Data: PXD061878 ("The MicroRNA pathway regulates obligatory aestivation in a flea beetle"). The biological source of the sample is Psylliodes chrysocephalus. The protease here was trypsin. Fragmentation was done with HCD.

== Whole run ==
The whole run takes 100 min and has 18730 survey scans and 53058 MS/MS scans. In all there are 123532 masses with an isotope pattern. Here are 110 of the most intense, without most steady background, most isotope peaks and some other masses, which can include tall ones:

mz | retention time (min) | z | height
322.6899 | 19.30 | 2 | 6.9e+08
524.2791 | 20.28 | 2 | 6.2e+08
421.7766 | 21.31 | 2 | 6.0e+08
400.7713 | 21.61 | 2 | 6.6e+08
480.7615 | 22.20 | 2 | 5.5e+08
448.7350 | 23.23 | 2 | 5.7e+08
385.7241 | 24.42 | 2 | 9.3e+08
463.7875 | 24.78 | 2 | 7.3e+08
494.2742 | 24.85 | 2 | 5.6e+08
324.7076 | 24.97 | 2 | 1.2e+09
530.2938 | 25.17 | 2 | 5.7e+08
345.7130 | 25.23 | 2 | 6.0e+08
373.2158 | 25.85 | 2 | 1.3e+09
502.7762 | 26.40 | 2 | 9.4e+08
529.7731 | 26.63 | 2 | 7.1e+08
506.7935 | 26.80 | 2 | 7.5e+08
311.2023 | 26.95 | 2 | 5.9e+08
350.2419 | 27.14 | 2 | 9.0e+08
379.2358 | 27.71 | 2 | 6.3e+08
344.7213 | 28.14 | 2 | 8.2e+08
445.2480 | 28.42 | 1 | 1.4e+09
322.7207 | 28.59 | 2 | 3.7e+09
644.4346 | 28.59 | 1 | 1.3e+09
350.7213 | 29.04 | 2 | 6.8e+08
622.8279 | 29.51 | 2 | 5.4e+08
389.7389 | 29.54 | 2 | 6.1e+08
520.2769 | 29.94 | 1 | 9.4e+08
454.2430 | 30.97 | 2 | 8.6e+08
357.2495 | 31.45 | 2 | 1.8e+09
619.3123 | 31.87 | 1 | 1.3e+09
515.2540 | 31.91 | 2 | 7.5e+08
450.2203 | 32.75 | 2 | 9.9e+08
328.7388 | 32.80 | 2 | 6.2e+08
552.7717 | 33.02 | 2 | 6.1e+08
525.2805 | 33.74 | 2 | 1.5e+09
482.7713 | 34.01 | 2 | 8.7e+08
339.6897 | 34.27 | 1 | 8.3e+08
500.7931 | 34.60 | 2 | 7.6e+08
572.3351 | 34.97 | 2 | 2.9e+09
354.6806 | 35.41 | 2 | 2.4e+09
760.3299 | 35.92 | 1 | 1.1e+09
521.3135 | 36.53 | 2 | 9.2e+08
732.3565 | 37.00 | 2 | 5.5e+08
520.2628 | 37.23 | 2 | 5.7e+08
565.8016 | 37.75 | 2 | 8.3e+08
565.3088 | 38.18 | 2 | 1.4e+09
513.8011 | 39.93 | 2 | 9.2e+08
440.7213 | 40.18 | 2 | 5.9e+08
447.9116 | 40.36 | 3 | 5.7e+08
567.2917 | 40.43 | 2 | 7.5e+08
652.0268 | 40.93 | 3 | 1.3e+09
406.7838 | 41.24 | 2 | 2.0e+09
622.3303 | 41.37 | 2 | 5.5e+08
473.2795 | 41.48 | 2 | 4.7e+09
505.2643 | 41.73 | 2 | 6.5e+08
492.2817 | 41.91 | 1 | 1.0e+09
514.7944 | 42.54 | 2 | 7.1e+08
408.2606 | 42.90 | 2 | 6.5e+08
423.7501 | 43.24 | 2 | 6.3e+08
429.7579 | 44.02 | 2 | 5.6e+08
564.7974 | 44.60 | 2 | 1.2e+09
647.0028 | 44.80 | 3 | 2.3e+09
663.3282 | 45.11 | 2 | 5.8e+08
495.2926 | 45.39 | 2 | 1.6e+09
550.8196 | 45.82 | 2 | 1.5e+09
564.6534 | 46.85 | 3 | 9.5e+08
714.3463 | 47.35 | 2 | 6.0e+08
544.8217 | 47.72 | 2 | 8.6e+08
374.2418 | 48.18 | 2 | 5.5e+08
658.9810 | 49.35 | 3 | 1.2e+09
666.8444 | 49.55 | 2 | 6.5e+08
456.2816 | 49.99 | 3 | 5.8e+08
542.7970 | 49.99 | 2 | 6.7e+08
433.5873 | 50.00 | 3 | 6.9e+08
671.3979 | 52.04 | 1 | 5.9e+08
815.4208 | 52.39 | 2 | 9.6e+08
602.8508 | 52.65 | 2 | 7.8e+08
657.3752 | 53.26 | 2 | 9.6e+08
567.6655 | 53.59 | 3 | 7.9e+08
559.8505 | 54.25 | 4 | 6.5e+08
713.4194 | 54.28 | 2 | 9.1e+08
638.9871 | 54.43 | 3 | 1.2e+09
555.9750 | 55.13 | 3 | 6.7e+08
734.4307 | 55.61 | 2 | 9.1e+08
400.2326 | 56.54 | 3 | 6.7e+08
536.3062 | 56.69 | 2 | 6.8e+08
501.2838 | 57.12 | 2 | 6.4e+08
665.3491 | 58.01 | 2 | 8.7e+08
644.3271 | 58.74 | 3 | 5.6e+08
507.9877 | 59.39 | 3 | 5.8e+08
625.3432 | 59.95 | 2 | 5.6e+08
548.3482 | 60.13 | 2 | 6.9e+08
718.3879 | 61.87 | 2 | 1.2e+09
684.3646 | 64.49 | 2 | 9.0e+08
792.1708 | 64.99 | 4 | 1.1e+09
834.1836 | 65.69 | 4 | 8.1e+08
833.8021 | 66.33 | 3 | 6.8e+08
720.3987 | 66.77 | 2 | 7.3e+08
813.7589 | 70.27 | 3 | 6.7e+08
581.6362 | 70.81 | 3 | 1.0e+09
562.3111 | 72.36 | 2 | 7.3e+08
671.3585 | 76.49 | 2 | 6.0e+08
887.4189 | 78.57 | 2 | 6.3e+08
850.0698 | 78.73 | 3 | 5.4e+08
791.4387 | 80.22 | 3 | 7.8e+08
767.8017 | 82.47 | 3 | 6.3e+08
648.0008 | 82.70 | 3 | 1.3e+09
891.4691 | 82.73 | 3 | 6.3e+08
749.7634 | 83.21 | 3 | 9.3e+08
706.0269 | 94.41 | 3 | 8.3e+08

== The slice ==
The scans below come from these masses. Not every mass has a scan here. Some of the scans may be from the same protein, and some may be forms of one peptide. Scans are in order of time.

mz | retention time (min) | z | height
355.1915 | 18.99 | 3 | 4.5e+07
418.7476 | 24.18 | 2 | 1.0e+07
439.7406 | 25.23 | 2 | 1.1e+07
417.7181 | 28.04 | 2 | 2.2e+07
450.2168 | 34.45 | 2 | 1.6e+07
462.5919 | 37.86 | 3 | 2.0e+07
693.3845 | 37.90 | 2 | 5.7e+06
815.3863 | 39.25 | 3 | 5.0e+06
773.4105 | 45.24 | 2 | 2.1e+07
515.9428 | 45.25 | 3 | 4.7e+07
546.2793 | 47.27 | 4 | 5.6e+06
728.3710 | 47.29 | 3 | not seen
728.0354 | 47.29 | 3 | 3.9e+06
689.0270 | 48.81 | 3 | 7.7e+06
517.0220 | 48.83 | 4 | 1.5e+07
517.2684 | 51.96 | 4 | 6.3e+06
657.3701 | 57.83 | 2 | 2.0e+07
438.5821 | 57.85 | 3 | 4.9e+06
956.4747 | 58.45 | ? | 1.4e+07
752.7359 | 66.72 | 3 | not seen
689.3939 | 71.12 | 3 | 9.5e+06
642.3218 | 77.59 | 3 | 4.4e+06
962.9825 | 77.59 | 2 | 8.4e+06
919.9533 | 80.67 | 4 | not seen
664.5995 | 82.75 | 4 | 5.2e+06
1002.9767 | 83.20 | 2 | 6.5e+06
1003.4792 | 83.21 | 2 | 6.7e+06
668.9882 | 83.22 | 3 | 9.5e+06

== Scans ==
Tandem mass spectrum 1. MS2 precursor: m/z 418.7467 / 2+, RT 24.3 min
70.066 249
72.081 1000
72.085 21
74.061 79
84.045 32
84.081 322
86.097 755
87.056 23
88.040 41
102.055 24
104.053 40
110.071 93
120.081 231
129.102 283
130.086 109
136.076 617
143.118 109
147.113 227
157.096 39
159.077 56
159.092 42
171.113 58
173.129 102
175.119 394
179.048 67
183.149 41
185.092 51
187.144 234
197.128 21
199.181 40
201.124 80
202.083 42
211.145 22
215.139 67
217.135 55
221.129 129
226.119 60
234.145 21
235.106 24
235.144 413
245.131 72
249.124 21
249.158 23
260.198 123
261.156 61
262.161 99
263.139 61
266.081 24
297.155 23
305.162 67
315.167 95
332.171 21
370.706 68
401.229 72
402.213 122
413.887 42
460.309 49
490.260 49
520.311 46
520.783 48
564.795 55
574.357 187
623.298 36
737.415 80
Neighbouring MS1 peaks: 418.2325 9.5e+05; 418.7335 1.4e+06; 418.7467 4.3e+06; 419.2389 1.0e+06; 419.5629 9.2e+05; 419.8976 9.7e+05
Peptide call: VYNSLLK [very likely]
Identified fragments: y1 147.113, y2 260.198, y4 460.309, y5 574.357, y6 737.415, b2 263.139, y1-18 129.102, y1-17 130.086, b2-18 245.131, a2 235.144, internal-SL-28 173.129, internal-SL 201.124, internal-NS 202.083, internal-NSL-18 297.155, internal-NSL 315.167, imm(V) 72.081, imm(K-17) 84.081, imm(L/I) 86.097, imm(N) 87.056, imm(Y) 136.076

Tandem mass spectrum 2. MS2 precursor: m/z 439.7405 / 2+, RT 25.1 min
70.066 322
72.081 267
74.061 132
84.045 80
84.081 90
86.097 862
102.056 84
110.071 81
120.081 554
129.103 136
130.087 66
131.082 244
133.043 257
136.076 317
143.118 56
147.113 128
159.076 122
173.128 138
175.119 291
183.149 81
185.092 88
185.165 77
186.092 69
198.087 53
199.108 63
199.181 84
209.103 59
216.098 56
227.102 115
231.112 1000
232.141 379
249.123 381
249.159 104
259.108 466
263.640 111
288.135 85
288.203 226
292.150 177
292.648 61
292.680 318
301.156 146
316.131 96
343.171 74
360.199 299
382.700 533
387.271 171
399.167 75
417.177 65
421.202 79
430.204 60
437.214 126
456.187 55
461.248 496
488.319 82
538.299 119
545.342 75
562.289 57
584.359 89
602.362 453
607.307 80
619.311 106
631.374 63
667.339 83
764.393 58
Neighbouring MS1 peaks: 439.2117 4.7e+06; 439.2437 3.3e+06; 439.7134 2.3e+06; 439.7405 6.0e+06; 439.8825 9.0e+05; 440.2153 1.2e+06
Peptide call: EFGGTVIR [near certain]
Identified fragments: y1 175.119, y2 288.203, y3 387.271, y4 488.319, y5 545.342, y6 602.362, y6-18^2 292.680, b2-18 259.108, b3-18 316.131, a1 102.056, a2 249.123, internal-GGT-18 198.087, internal-GGT 216.098, imm(V) 72.081, imm(T) 74.061, imm(E-18) 84.045, imm(L/I) 86.097, imm(F) 120.081

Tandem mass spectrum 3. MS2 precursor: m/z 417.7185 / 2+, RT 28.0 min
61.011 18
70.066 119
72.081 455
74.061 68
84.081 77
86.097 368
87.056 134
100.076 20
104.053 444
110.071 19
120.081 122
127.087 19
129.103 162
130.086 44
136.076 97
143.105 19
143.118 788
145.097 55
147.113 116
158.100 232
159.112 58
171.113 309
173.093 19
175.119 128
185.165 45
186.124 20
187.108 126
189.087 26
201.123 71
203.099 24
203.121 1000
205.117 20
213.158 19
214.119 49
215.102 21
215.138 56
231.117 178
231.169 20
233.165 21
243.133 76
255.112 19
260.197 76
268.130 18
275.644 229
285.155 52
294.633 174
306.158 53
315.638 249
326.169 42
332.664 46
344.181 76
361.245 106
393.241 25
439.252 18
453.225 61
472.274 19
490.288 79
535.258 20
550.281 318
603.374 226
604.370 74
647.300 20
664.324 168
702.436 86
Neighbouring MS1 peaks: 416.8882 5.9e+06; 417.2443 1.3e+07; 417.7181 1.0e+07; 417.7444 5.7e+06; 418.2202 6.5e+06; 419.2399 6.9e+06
Peptide call: AVNPFMR [very likely]
Identified fragments: y1 175.119, y2 306.158, y3 453.225, y4 550.281, y4^2 275.644, y5 664.324, y5^2 332.664, b2 171.113, b3 285.155, y5-17 647.300, b3-17 268.130, a2 143.118, internal-VN-28 186.124, internal-VN 214.119, imm(P) 70.066, imm(V) 72.081, imm(N) 87.056, imm(M) 104.053, imm(F) 120.081
Further peaks fit a co-eluting peptide: MVIETLK, 2+, precursor 417.24. Ions: y1 147.113, b2 231.117, y2 260.197, y3 361.245, y4 490.288, y5 603.374, y6 702.436

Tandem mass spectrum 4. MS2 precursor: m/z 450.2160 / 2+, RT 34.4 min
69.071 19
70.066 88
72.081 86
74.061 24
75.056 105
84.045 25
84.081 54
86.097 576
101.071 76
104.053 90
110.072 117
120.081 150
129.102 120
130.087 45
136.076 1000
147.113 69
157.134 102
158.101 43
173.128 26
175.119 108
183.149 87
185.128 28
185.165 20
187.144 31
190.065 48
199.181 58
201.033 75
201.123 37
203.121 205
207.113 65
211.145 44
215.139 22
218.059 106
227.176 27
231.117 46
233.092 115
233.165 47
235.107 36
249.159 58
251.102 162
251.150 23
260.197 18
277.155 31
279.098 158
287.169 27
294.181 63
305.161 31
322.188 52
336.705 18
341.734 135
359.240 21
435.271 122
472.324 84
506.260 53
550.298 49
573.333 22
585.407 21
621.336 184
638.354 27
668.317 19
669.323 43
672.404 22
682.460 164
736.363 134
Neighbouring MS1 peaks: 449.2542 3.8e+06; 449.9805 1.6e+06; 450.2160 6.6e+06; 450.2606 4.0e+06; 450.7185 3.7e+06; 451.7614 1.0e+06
Peptide call: YDADIFR [near certain]
Identified fragments: y1 175.119, y2 322.188, y3 435.271, y4 550.298, y5 621.336, y6 736.363, b2 279.098, y2-17 305.161, a2 251.102, imm(L/I) 86.097, imm(F) 120.081, imm(Y) 136.076
Further peaks fit a co-eluting peptide: GC(+57.02)PILALR, 2+, precursor 450.26. Ions: b2 218.059, y3 359.240, y4 472.324, y5 585.407, y6 682.460

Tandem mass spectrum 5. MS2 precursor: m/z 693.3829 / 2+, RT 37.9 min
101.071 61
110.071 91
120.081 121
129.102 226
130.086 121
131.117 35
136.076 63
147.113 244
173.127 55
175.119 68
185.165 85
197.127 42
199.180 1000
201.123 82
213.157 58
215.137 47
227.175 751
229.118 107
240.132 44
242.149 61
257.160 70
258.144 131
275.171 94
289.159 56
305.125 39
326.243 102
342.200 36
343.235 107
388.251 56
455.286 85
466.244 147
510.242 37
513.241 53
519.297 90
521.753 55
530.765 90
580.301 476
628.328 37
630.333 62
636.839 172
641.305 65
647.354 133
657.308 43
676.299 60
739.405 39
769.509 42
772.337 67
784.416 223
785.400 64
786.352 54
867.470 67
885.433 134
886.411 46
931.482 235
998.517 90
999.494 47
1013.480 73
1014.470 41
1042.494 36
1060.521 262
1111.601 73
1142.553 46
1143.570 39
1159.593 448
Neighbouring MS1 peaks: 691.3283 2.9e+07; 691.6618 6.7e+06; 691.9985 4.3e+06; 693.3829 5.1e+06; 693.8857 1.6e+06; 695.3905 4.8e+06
Peptide call: IIVEFHQMLQK [near certain]
Identified fragments: y1 147.113, y2 275.171, y3 388.251, y4 519.297, y5 647.354, y6 784.416, y7 931.482, y7^2 466.244, y8 1060.521, y8^2 530.765, y9 1159.593, y9^2 580.301, y10^2 636.839, b2 227.175, b3 326.243, b4 455.286, b6 739.405, b7 867.470, b8 998.517, b9 1111.601, y1-18 129.102, y1-17 130.086, y2-18 257.160, y2-17 258.144, y5-17 630.333, y10-17^2 628.328, a2 199.180, internal-VE-28 201.123, internal-VE 229.118, internal-LQ 242.149, internal-IVE 342.200, internal-VEFH 513.241, imm(Q) 101.071, imm(H) 110.071, imm(F) 120.081

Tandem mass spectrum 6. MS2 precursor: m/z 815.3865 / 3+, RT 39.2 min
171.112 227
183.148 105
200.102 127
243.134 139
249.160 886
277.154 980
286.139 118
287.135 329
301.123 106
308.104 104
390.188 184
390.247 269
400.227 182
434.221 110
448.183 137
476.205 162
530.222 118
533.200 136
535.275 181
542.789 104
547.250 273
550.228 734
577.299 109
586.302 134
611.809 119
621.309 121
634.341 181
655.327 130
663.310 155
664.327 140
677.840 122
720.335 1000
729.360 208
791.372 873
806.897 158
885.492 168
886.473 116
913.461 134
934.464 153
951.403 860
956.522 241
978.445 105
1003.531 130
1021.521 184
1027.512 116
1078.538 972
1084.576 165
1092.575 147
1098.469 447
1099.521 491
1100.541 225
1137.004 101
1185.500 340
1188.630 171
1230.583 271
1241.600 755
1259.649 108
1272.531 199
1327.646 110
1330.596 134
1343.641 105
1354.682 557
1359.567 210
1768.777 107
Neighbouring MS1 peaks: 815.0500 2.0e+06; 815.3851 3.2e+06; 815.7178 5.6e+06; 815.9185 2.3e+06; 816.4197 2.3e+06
Peptide call: VADNFKPIAQSSSFC(+57.02)AGIC(+57.02)NEK isolated at M+1 [near certain]
Identified fragments: y4 550.228, y5 663.310, y6 720.335, y7 791.372, y8 951.403, y8^2 476.205, y9 1098.469, y10 1185.500, y11 1272.531, y12 1359.567, y16 1768.777, y20^2 1137.004, b2 171.112, b3 286.139, b5 547.250, b8 885.492, b9 956.522, b10 1084.576, b10^2 542.789, b11^2 586.302, y4-17 533.200, b5-17 530.222, b11-18^2 577.299, b12-17 1241.600, b12-17^2 621.309, b13-18 1327.646, b13-18^2 664.327, internal-AQ 200.102, internal-AQS 287.135, internal-FC(+57.02) 308.104, internal-ADNF 448.183

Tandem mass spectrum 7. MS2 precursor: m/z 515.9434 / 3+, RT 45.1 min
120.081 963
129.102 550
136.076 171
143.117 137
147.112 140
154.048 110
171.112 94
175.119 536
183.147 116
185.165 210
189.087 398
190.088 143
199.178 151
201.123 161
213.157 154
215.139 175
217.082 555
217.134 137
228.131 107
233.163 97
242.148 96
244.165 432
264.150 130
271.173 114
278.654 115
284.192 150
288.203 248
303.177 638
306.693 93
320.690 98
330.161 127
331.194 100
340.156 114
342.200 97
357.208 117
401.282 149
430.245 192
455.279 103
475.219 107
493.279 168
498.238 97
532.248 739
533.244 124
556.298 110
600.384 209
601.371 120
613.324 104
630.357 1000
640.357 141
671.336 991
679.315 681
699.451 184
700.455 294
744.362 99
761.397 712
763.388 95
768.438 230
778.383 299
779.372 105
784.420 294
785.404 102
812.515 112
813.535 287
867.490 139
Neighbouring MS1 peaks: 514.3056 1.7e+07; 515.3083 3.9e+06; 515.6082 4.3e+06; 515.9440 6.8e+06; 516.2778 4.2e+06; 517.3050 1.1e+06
Peptide call: KFPGPLQVFGGDQR [near certain]
Identified fragments: y1 175.119, y2 303.177, y4 475.219, y5 532.248, y6 679.315, y6^2 340.156, y7 778.383, b4 430.245, b5^2 264.150, b6^2 320.690, b7 768.438, b11-17^2 556.298, b12-18^2 613.324, internal-PGPLQ 493.279, imm(F) 120.081

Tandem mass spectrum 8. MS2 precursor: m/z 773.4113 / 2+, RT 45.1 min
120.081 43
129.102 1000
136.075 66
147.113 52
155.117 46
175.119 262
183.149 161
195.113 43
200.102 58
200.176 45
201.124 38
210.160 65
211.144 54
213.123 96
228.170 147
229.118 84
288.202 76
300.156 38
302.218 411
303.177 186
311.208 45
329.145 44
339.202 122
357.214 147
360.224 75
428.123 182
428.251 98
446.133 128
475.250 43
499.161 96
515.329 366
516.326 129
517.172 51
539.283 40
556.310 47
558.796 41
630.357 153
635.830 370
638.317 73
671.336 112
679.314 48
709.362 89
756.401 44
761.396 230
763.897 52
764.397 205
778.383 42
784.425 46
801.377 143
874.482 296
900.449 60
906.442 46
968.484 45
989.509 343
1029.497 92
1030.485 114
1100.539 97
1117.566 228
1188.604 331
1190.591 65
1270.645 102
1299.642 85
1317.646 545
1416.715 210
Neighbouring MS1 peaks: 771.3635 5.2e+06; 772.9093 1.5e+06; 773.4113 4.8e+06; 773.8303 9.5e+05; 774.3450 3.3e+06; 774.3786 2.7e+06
Same neutral mass as scan 7, in a different charge state and at about the same time. Recurring here: that scan's y1, y2, y6 and y7.
Peptide call: KFPGPLQVFGGDQR [near certain]
Identified fragments: y1 175.119, y2 303.177, y6 679.314, y7 778.383, y8 906.442, y10^2 558.796, y12 1270.645, y12^2 635.830, y13^2 709.362, imm(F) 120.081

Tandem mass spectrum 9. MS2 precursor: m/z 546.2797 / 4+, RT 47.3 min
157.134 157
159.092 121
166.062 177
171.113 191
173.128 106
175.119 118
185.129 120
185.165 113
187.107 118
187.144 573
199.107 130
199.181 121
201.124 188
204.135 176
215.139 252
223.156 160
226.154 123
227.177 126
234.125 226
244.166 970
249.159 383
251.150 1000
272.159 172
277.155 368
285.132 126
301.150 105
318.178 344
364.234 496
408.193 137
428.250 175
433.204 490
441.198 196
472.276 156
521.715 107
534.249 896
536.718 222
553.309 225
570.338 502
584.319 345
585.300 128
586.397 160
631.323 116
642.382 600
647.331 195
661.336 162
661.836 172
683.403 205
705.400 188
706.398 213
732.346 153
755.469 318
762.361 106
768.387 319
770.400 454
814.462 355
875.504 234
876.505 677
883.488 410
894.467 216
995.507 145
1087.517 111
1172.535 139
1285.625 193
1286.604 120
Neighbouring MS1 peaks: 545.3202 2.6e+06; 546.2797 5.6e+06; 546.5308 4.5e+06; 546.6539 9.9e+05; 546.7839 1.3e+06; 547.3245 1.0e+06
Peptide call: LHLYGVQFHPEVDLTDNGK [near certain]
Identified fragments: y2 204.135, y3 318.178, y4 433.204, y5 534.249, y6 647.331, y7 762.361, y10 1087.517, b2 251.150, b3 364.234, b5 584.319, b11^2 661.336, b13^2 768.387, y2-17 187.107, y3-17 301.150, a2 223.156, internal-PEVD 441.198, b11^2 iso1 661.836

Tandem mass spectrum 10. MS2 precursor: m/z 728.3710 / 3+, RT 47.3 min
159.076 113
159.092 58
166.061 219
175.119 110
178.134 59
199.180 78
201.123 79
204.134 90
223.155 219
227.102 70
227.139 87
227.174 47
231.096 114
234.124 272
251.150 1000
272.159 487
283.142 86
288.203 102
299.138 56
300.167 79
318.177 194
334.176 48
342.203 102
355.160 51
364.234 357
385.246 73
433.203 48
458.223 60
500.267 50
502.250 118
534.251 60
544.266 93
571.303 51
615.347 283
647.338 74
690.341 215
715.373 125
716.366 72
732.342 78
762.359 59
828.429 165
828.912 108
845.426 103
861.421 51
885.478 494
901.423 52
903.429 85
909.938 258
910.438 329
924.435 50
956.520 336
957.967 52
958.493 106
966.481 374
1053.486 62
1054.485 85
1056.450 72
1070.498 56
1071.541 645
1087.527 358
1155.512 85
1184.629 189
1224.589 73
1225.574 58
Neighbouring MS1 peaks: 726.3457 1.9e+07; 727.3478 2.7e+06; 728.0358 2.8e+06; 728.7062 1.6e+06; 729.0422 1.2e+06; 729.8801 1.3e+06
Peptide call: LHLYGVQFHPEVDLTDNGK isolated at M+1 [near certain]
Identified fragments: y2 204.134, y3 318.177, y4 433.203, y5 534.251, y6 647.338, y7 762.359, y8 861.421, y10 1087.527, y10^2 544.266, y11 1224.589, y16^2 909.938, y17^2 966.481, y18^3 690.341, b2 251.150, b3 364.234, y3-18 300.167, y10-17 1070.498, y16-17^2 901.423, y17-17^2 957.967, a2 223.155, internal-LYG 334.176, y16^2 iso1 910.438

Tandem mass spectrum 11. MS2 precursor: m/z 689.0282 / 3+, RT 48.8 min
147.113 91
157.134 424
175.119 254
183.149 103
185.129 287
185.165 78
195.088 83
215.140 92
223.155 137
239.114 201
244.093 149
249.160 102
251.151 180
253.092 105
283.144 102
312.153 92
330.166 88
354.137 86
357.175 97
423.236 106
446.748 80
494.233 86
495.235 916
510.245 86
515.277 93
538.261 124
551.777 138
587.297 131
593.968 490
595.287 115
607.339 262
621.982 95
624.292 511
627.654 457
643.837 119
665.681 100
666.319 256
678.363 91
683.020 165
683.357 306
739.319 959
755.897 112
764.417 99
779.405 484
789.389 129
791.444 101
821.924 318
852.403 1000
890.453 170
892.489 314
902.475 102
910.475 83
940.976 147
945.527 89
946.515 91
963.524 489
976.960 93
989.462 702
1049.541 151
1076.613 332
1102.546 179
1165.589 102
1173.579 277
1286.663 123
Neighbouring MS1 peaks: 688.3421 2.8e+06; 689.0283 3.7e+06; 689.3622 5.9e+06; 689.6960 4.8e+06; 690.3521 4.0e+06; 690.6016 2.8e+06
Peptide call: ALTHDQIIAIHIDNGFMR [near certain]
Identified fragments: y1 175.119, y4 510.245, y5 624.292, y6 739.319, y7 852.403, y8 989.462, y8^2 495.235, y9 1102.546, y9^2 551.777, y10 1173.579, y10^2 587.297, y11 1286.663, y11^2 643.837, y14^2 821.924, y15^2 890.453, y15^3 593.968, y16^2 940.976, y16^3 627.654, b2 185.129, b4 423.236, b5 538.261, b6 666.319, b7 779.405, b8 892.489, b8^2 446.748, b9 963.524, b10 1076.613, b11^2 607.339, y13-17^2 755.897, a2 157.134, parent-18^3 683.020, parent-17^3 683.357, internal-LT 215.140, internal-IH-28 223.155, internal-TH 239.114, internal-DQ 244.093, internal-IH 251.151, internal-HD 253.092, internal-DQI 357.175, internal-HDQI 494.233

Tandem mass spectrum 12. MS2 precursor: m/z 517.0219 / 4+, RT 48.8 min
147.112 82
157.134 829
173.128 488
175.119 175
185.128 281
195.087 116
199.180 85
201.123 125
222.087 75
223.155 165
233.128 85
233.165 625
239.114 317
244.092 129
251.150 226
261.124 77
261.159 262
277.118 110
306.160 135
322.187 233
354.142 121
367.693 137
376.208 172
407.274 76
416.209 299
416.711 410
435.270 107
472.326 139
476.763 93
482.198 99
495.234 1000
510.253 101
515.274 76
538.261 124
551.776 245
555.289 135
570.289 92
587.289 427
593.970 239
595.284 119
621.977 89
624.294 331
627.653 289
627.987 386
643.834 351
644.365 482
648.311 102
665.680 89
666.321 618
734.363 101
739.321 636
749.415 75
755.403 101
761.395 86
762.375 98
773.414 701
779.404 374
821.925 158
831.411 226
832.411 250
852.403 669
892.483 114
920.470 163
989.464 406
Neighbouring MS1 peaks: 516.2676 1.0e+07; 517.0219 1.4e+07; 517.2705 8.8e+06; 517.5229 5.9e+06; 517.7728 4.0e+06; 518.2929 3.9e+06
Same neutral mass as scan 11, in a different charge state and at about the same time. The peaks in common include scan 11's y8, y8^2, y9^2, y10^2, y11^2, y14^2, y15^3 and y16^3.
Peptide call: ALTHDQIIAIHIDNGFMR [near certain]
Identified fragments: y1 175.119, y2 306.160, y4 510.253, y5 624.294, y6 739.321, y7 852.403, y8 989.464, y8^2 495.234, y9^2 551.776, y10^2 587.289, y11^2 643.834, y14^2 821.925, y15^3 593.970, y16^3 627.653, b2 185.128, b5 538.261, b6 666.321, b7 779.404, b8 892.483, y13-18^2 755.403, b6-18 648.311, b7-18 761.395, b7-17 762.375, a2 157.134, internal-IH-28 223.155, internal-TH 239.114, internal-DQ 244.092, internal-IH 251.150, internal-AIH 322.187, internal-THD 354.142, internal-IAIH 435.270, internal-THDQ 482.198, y16^3 iso1 627.987

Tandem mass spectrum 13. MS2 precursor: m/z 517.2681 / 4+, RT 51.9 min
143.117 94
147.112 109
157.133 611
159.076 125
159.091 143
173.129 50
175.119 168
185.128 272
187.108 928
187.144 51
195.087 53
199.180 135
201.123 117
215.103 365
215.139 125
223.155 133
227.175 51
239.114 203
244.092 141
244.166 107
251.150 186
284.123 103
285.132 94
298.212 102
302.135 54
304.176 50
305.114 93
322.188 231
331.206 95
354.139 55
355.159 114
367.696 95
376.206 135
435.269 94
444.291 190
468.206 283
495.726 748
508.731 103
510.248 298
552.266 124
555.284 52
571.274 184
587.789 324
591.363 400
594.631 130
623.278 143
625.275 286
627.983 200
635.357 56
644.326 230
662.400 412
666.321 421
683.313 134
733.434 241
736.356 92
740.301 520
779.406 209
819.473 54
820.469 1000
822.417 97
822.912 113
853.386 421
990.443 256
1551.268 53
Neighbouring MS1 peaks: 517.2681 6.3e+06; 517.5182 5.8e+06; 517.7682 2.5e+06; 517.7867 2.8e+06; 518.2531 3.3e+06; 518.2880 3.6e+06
Relative to scan 11, this peptide measures about 0.98 Da heavier. Shared peaks include scan 11's b2, b6, b7, y1 and y4. Shifted by that mass, divided by the ion's charge: that scan's y5 to 625.275, y6 to 740.301, y7 to 853.386, y8 to 990.443, y8^2 to 495.726.
Peptide call: ALTHDQIIAIHIDN(+0.98)GFMR [near certain]
Identified fragments: y1 175.119, y4 510.248, y5 625.275, y6 740.301, y7 853.386, y8 990.443, y8^2 495.726, y9^2 552.266, y10^2 587.789, y11^2 644.326, y14^2 822.417, y16^3 627.983, b2 185.128, b6 666.321, b7 779.406, a2 157.133, internal-IIA 298.212, internal-AIH 322.188, internal-THD 354.139, internal-IAIH 435.269, y14^2 iso1 822.912

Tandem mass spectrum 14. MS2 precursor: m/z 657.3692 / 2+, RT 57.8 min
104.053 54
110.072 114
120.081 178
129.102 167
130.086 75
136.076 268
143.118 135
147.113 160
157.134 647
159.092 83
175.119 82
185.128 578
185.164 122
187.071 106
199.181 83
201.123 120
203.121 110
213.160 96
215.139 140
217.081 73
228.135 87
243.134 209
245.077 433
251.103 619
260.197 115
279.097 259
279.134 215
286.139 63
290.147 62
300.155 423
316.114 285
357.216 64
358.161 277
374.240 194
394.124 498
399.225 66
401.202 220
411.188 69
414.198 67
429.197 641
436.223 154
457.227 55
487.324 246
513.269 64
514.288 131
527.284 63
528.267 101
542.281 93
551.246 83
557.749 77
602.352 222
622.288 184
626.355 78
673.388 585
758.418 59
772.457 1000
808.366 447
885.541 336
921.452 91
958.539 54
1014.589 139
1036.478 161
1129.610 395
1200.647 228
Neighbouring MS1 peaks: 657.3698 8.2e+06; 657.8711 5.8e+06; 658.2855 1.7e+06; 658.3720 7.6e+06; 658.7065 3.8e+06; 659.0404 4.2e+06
Peptide call: IADEIVADLNLK [near certain]
Identified fragments: y1 147.113, y2 260.197, y3 374.240, y4 487.324, y5 602.352, y6 673.388, y7 772.457, y8 885.541, y9 1014.589, y10 1129.610, y11 1200.647, b2 185.128, b3 300.155, b4 429.197, b5 542.281, y1-18 129.102, y1-17 130.086, y3-17 357.216, b4-18 411.188, a2 157.134, a4 401.202, a5 514.288, internal-IV-28 185.164, internal-AD 187.071, internal-IV 213.160, internal-EI-28 215.139, internal-DE-28 217.081, internal-LN 228.135, internal-EI 243.134, internal-DE 245.077, internal-VAD 286.139, internal-ADE 316.114, internal-DEI 358.161, internal-IVAD 399.225, internal-ADLN 414.198, internal-DEIV 457.227

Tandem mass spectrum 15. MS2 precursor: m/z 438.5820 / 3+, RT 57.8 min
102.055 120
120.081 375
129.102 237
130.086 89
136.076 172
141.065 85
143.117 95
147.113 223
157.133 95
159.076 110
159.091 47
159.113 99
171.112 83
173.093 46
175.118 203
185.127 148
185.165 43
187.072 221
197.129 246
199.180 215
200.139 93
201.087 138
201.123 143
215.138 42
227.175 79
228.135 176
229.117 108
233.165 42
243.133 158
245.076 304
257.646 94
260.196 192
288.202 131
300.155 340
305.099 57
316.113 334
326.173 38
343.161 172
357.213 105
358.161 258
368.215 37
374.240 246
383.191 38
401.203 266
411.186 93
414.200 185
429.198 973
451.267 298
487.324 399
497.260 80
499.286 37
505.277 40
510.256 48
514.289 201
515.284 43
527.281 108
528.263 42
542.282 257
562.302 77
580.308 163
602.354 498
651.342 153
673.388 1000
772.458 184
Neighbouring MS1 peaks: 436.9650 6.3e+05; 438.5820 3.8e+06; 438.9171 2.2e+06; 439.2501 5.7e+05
The same neutral mass as scan 14, at another charge and at about the same time. The peaks in common include that scan's b5, y1, y2, y3, y4, y5, y6 and y7.
Peptide call: IADEIVADLNLK [near certain]
Identified fragments: y1 147.113, y2 260.196, y3 374.240, y4 487.324, y5 602.354, y6 673.388, y7 772.458, b2 185.127, b3 300.155, b4 429.198, b5 542.282, y1-18 129.102, y1-17 130.086, y3-17 357.213, y9-17^2 499.286, b4-18 411.186, a2 157.133, a4 401.203, a5 514.289, internal-VA-28 143.117, internal-AD-28 159.076, internal-VA 171.112, internal-AD 187.072, internal-LN-28 200.139, internal-DL-28 201.123, internal-EI-28 215.138, internal-LN 228.135, internal-DL 229.117, internal-EI 243.133, internal-DE 245.076, internal-ADE 316.113, internal-DLN 343.161, internal-DEI 358.161, internal-ADLN 414.200, imm(E) 102.055

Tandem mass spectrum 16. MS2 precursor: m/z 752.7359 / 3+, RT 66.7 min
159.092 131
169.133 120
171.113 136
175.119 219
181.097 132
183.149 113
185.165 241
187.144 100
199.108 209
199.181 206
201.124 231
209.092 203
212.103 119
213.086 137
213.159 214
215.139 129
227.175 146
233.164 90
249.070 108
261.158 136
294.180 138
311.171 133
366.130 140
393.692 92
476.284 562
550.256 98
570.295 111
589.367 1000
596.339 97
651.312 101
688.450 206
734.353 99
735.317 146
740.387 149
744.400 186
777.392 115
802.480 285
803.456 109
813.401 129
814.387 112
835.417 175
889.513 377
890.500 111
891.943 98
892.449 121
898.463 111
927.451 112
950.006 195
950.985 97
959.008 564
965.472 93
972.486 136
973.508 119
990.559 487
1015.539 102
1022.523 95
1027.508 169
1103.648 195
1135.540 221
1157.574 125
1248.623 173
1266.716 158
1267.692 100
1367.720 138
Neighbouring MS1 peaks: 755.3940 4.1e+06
Peptide call: EPLPDVTHTYLTSNVLSTLR [near certain]
Identified fragments: y1 175.119, y4 476.284, y5 589.367, y7 802.480, y8 889.513, y9 990.559, y10 1103.648, y11 1266.716, y17^2 959.008, y13-17^2 744.400, y17-18^2 950.006, b2-18 209.092, b9-18 972.486, b10-18 1135.540, b11-18 1248.623, a2 199.108, internal-VL-28 185.165, internal-LT-28 187.144, internal-VT 201.124, internal-PD 213.086, internal-VL 213.159, internal-LT 215.139, internal-PDVTHT 651.312

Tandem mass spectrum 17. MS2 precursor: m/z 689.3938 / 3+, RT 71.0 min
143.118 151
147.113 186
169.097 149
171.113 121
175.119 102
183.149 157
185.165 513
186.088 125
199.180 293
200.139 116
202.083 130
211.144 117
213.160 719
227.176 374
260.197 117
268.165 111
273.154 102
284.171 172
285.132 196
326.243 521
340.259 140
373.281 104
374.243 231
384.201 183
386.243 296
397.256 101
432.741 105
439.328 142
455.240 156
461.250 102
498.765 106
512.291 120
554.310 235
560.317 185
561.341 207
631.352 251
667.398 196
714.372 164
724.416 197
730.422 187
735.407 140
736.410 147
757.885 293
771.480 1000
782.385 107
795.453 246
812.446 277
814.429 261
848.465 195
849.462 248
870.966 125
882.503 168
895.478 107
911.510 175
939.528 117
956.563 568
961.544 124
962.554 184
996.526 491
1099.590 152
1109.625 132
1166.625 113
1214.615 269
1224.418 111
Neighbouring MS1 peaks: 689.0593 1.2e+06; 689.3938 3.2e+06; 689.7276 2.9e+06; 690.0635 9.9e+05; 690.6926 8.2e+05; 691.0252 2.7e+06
Peptide call: VLLLLSGGVDSTVC(+57.02)AALLHK [near certain]
Identified fragments: y1 147.113, y2 284.171, y3 397.256, y7 812.446, y8 911.510, y10 1099.590, y11 1214.615, y14^2 714.372, y15^2 757.885, y16^2 814.429, y17^2 870.966, b2 213.160, b3 326.243, b4 439.328, a2 185.165, internal-SGG 202.083, internal-LLL 340.259

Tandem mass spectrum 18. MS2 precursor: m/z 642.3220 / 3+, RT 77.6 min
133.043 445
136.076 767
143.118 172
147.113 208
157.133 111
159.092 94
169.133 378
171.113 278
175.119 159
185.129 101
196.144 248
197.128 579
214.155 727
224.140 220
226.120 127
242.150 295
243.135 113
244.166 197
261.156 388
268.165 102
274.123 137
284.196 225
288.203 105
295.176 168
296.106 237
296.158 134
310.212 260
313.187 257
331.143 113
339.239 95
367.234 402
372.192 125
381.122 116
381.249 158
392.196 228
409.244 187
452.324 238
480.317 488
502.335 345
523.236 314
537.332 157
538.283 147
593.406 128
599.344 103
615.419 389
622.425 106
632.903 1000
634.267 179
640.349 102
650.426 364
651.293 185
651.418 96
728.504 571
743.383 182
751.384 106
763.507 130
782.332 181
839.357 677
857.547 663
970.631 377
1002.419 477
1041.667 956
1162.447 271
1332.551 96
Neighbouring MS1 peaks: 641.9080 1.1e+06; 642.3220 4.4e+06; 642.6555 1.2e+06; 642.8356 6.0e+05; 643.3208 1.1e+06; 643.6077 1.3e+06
Peptide call: IGLPVLGIC(+57.02)YGMQMMNK [near certain]
Identified fragments: y1 147.113, y2 261.156, y3 392.196, y4 523.236, y5 651.293, y6 782.332, y7 839.357, y8 1002.419, y9 1162.447, y11 1332.551, b2 171.113, b3 284.196, b4 381.249, b5 480.317, b6 593.406, b7 650.426, b8 763.507, y5-17 634.267, a2 143.118, a5 452.324, a7 622.425, internal-GLP 268.165, internal-LPV 310.212, internal-GIC(+57.02) 331.143, internal-GLPV 367.234, internal-C(+57.02)YG 381.122, internal-PVLGIC(+57.02) 640.349, imm(C(cam)) 133.043, imm(Y) 136.076

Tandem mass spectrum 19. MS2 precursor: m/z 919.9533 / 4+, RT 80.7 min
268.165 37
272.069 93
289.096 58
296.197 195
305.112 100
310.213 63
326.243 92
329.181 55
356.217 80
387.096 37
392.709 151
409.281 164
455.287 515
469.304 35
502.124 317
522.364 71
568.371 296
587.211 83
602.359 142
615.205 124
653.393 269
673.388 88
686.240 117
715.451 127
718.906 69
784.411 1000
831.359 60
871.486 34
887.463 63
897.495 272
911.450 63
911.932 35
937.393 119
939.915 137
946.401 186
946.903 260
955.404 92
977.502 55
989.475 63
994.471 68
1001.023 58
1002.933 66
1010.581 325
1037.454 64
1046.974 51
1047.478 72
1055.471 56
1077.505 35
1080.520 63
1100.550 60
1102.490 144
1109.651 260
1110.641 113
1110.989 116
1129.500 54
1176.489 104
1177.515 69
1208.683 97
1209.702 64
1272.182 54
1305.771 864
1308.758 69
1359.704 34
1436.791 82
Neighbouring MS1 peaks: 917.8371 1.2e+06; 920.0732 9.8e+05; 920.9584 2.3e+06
Peptide call: QC(+57.02)DDIAMSILHSSGYSGSISQMPVVLIPLHFDR isolated at M+3 [very likely]
Identified fragments: y6 784.411, y6^2 392.709, y7 897.495, y8 1010.581, y9 1109.651, y11 1305.771, y11^2 653.393, y12 1436.791, y12^2 718.906, b2 289.096, b18^2 955.404, b20^2 1055.471, b2-17 272.069, b3-17 387.096, b4-17 502.124, b5-17 615.205, b6-17 686.240, b10-18 1129.500, b15-17^2 831.359, b18-18^2 946.401, b18-17^2 946.903, b19-18^2 1002.933, b21-17^2 1110.989, b22-17^2 1176.489, internal-PVV 296.197, internal-VLI 326.243, internal-ISQ 329.181, internal-PVVL 409.281, internal-PVVLI 522.364

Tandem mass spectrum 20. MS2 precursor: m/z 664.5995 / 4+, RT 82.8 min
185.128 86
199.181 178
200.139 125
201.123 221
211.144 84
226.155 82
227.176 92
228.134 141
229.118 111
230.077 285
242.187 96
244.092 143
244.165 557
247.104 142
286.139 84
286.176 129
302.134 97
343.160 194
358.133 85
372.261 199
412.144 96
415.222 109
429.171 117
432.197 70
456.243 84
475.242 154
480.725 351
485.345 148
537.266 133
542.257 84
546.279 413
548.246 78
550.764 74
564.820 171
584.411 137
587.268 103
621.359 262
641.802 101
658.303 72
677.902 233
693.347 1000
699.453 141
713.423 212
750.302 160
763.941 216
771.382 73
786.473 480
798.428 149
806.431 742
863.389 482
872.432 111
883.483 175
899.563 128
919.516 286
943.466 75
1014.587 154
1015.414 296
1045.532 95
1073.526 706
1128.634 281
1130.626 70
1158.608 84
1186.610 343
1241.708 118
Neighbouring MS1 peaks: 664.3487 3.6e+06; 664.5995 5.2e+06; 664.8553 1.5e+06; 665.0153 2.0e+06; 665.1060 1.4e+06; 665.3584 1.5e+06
Peptide call: none found

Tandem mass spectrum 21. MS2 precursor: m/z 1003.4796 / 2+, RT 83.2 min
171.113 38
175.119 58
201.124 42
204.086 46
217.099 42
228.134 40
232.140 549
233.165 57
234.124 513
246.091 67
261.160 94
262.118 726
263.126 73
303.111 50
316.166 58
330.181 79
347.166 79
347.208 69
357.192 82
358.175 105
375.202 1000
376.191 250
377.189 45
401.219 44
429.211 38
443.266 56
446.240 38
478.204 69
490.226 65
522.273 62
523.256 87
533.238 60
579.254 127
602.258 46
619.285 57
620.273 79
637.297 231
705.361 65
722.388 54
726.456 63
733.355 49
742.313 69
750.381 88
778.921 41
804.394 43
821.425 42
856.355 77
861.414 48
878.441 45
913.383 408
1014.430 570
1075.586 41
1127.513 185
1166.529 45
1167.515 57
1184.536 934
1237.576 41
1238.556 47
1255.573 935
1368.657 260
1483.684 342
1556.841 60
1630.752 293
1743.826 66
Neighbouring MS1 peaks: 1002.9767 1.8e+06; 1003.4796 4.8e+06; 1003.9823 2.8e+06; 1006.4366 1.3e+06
Peptide call: NFLFDIAGLTGNYTMDGR isolated at M+1 [near certain]
Identified fragments: y1 175.119, y2 232.140, y3 347.166, y4 478.204, y5 579.254, y6 742.313, y7 856.355, y8 913.383, y9 1014.430, y10 1127.513, y11 1184.536, y12 1255.573, y13 1368.657, y14 1483.684, y15 1630.752, y16 1743.826, b2 262.118, b3 375.202, b4 522.273, b5 637.297, b6 750.381, b7 821.425, b8 878.441, y11-18 1166.529, y11-17 1167.515, y12-17 1238.556, b3-18 357.192, b3-17 358.175, b5-18 619.285, b5-17 620.273, b6-17 733.355, b7-17 804.394, b8-17 861.414, a2 234.124, a3 347.208, a6 722.388, internal-GL 171.113, internal-FL-28 233.165, internal-FL 261.160, internal-FLFD 523.256

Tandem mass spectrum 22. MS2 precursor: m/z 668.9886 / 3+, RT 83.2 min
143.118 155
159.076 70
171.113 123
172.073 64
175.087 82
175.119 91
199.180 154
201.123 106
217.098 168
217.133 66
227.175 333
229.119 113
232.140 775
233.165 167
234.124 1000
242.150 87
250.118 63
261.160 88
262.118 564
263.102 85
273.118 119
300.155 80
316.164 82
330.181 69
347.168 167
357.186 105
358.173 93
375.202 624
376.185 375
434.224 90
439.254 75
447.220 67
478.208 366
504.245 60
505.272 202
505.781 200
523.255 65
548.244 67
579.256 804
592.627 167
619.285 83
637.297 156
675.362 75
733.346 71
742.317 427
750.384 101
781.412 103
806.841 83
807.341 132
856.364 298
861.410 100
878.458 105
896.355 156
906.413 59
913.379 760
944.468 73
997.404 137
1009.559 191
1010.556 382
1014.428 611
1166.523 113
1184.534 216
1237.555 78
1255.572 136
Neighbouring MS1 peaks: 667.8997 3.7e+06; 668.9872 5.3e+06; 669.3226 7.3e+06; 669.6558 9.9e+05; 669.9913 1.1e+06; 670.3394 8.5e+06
Peptide call: NFLFDIAGLTGNYTMDGR [near certain]
Identified fragments: y1 175.119, y2 232.140, y3 347.168, y4 478.208, y5 579.256, y6 742.317, y7 856.364, y8 913.379, y9 1014.428, y11 1184.534, y12 1255.572, b2 262.118, b3 375.202, b5 637.297, b6 750.384, y8-17 896.355, y9-17 997.404, y11-18 1166.523, y12-18 1237.555, b3-17 358.173, b5-18 619.285, b8-17 861.410, a2 234.124, internal-GL-28 143.118, internal-TG 159.076, internal-GL 171.113, internal-GN 172.073, internal-DI-28 201.123, internal-DI 229.119, internal-FL-28 233.165, internal-IAG 242.150, internal-FL 261.160, internal-FD 263.102, internal-TGN 273.118, internal-DIA 300.155, internal-LFD 376.185, internal-FDIA 447.220, internal-FLFD 523.255

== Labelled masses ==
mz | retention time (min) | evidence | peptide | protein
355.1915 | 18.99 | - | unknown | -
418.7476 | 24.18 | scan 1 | VYNSLLK | GMP synthase (glutamine-hydrolyzing) (A0A9P0D1R1)
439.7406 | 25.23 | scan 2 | EFGGTVIR | GMP synthase (glutamine-hydrolyzing) (A0A9P0D1R1)
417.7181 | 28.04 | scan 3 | AVNPFMR | hydroxyacylglutathione hydrolase (A0A9P0CLF1)
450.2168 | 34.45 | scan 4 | YDADIFR | GMP synthase (glutamine-hydrolyzing) (A0A9P0D1R1)
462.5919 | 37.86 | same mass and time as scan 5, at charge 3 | IIVEFHQMLQK | GMP synthase (glutamine-hydrolyzing) (A0A9P0D1R1)
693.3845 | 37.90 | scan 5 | IIVEFHQMLQK | GMP synthase (glutamine-hydrolyzing) (A0A9P0D1R1)
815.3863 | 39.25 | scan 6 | VADNFKPIAQSSSFC(+57.02)AGIC(+57.02)NEK isolated at M+1 | GMP synthase (glutamine-hydrolyzing) (A0A9P0D1R1)
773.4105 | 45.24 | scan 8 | KFPGPLQVFGGDQR | hydroxyacylglutathione hydrolase (A0A9P0CLF1)
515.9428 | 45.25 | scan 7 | KFPGPLQVFGGDQR | hydroxyacylglutathione hydrolase (A0A9P0CLF1)
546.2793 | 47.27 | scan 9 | LHLYGVQFHPEVDLTDNGK | GMP synthase (glutamine-hydrolyzing) (A0A9P0D1R1)
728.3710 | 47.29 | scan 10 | LHLYGVQFHPEVDLTDNGK isolated at M+1 | GMP synthase (glutamine-hydrolyzing) (A0A9P0D1R1)
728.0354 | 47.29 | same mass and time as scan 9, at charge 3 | LHLYGVQFHPEVDLTDNGK | GMP synthase (glutamine-hydrolyzing) (A0A9P0D1R1)
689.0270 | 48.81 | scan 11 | ALTHDQIIAIHIDNGFMR | GMP synthase (glutamine-hydrolyzing) (A0A9P0D1R1)
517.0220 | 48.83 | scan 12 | ALTHDQIIAIHIDNGFMR | GMP synthase (glutamine-hydrolyzing) (A0A9P0D1R1)
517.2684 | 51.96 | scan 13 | ALTHDQIIAIHIDN(+0.98)GFMR | GMP synthase (glutamine-hydrolyzing) (A0A9P0D1R1)
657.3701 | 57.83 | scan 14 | IADEIVADLNLK | GMP synthase (glutamine-hydrolyzing) (A0A9P0D1R1)
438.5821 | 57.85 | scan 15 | IADEIVADLNLK | GMP synthase (glutamine-hydrolyzing) (A0A9P0D1R1)
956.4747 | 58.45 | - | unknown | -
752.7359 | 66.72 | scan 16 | EPLPDVTHTYLTSNVLSTLR | GMP synthase (glutamine-hydrolyzing) (A0A9P0D1R1)
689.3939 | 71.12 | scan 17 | VLLLLSGGVDSTVC(+57.02)AALLHK | GMP synthase (glutamine-hydrolyzing) (A0A9P0D1R1)
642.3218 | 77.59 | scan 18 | IGLPVLGIC(+57.02)YGMQMMNK | GMP synthase (glutamine-hydrolyzing) (A0A9P0D1R1)
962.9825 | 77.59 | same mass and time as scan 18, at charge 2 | IGLPVLGIC(+57.02)YGMQMMNK | GMP synthase (glutamine-hydrolyzing) (A0A9P0D1R1)
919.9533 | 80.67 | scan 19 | QC(+57.02)DDIAMSILHSSGYSGSISQMPVVLIPLHFDR isolated at M+3 | GMP synthase (glutamine-hydrolyzing) (A0A9P0D1R1)
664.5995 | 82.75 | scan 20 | unknown | -
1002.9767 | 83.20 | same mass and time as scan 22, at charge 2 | NFLFDIAGLTGNYTMDGR | GMP synthase (glutamine-hydrolyzing) (A0A9P0D1R1)
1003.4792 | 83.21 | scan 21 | NFLFDIAGLTGNYTMDGR isolated at M+1 | GMP synthase (glutamine-hydrolyzing) (A0A9P0D1R1)
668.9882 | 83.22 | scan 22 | NFLFDIAGLTGNYTMDGR | GMP synthase (glutamine-hydrolyzing) (A0A9P0D1R1)

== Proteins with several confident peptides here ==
- Scans 1, 2, 4, 5, 6, 9, 10, 11, 12, 13, 14, 15, 16, 17, 18, 19, 21 and 22: 13 peptides of GMP synthase (glutamine-hydrolyzing) (PSYICH_LOCUS12116, A0A9P0D1R1). These scans cover residues 83-114, 154-194, 199-216, 233-270, 277-283, 340-351, 461-471 and 563-615 of its 686 residues.
- Scans 3, 7 and 8: 2 peptides of hydroxyacylglutathione hydrolase (PSYICH_LOCUS1822, A0A9P0CLF1). These scans cover residues 115-128 and 265-271 of its 302 residues.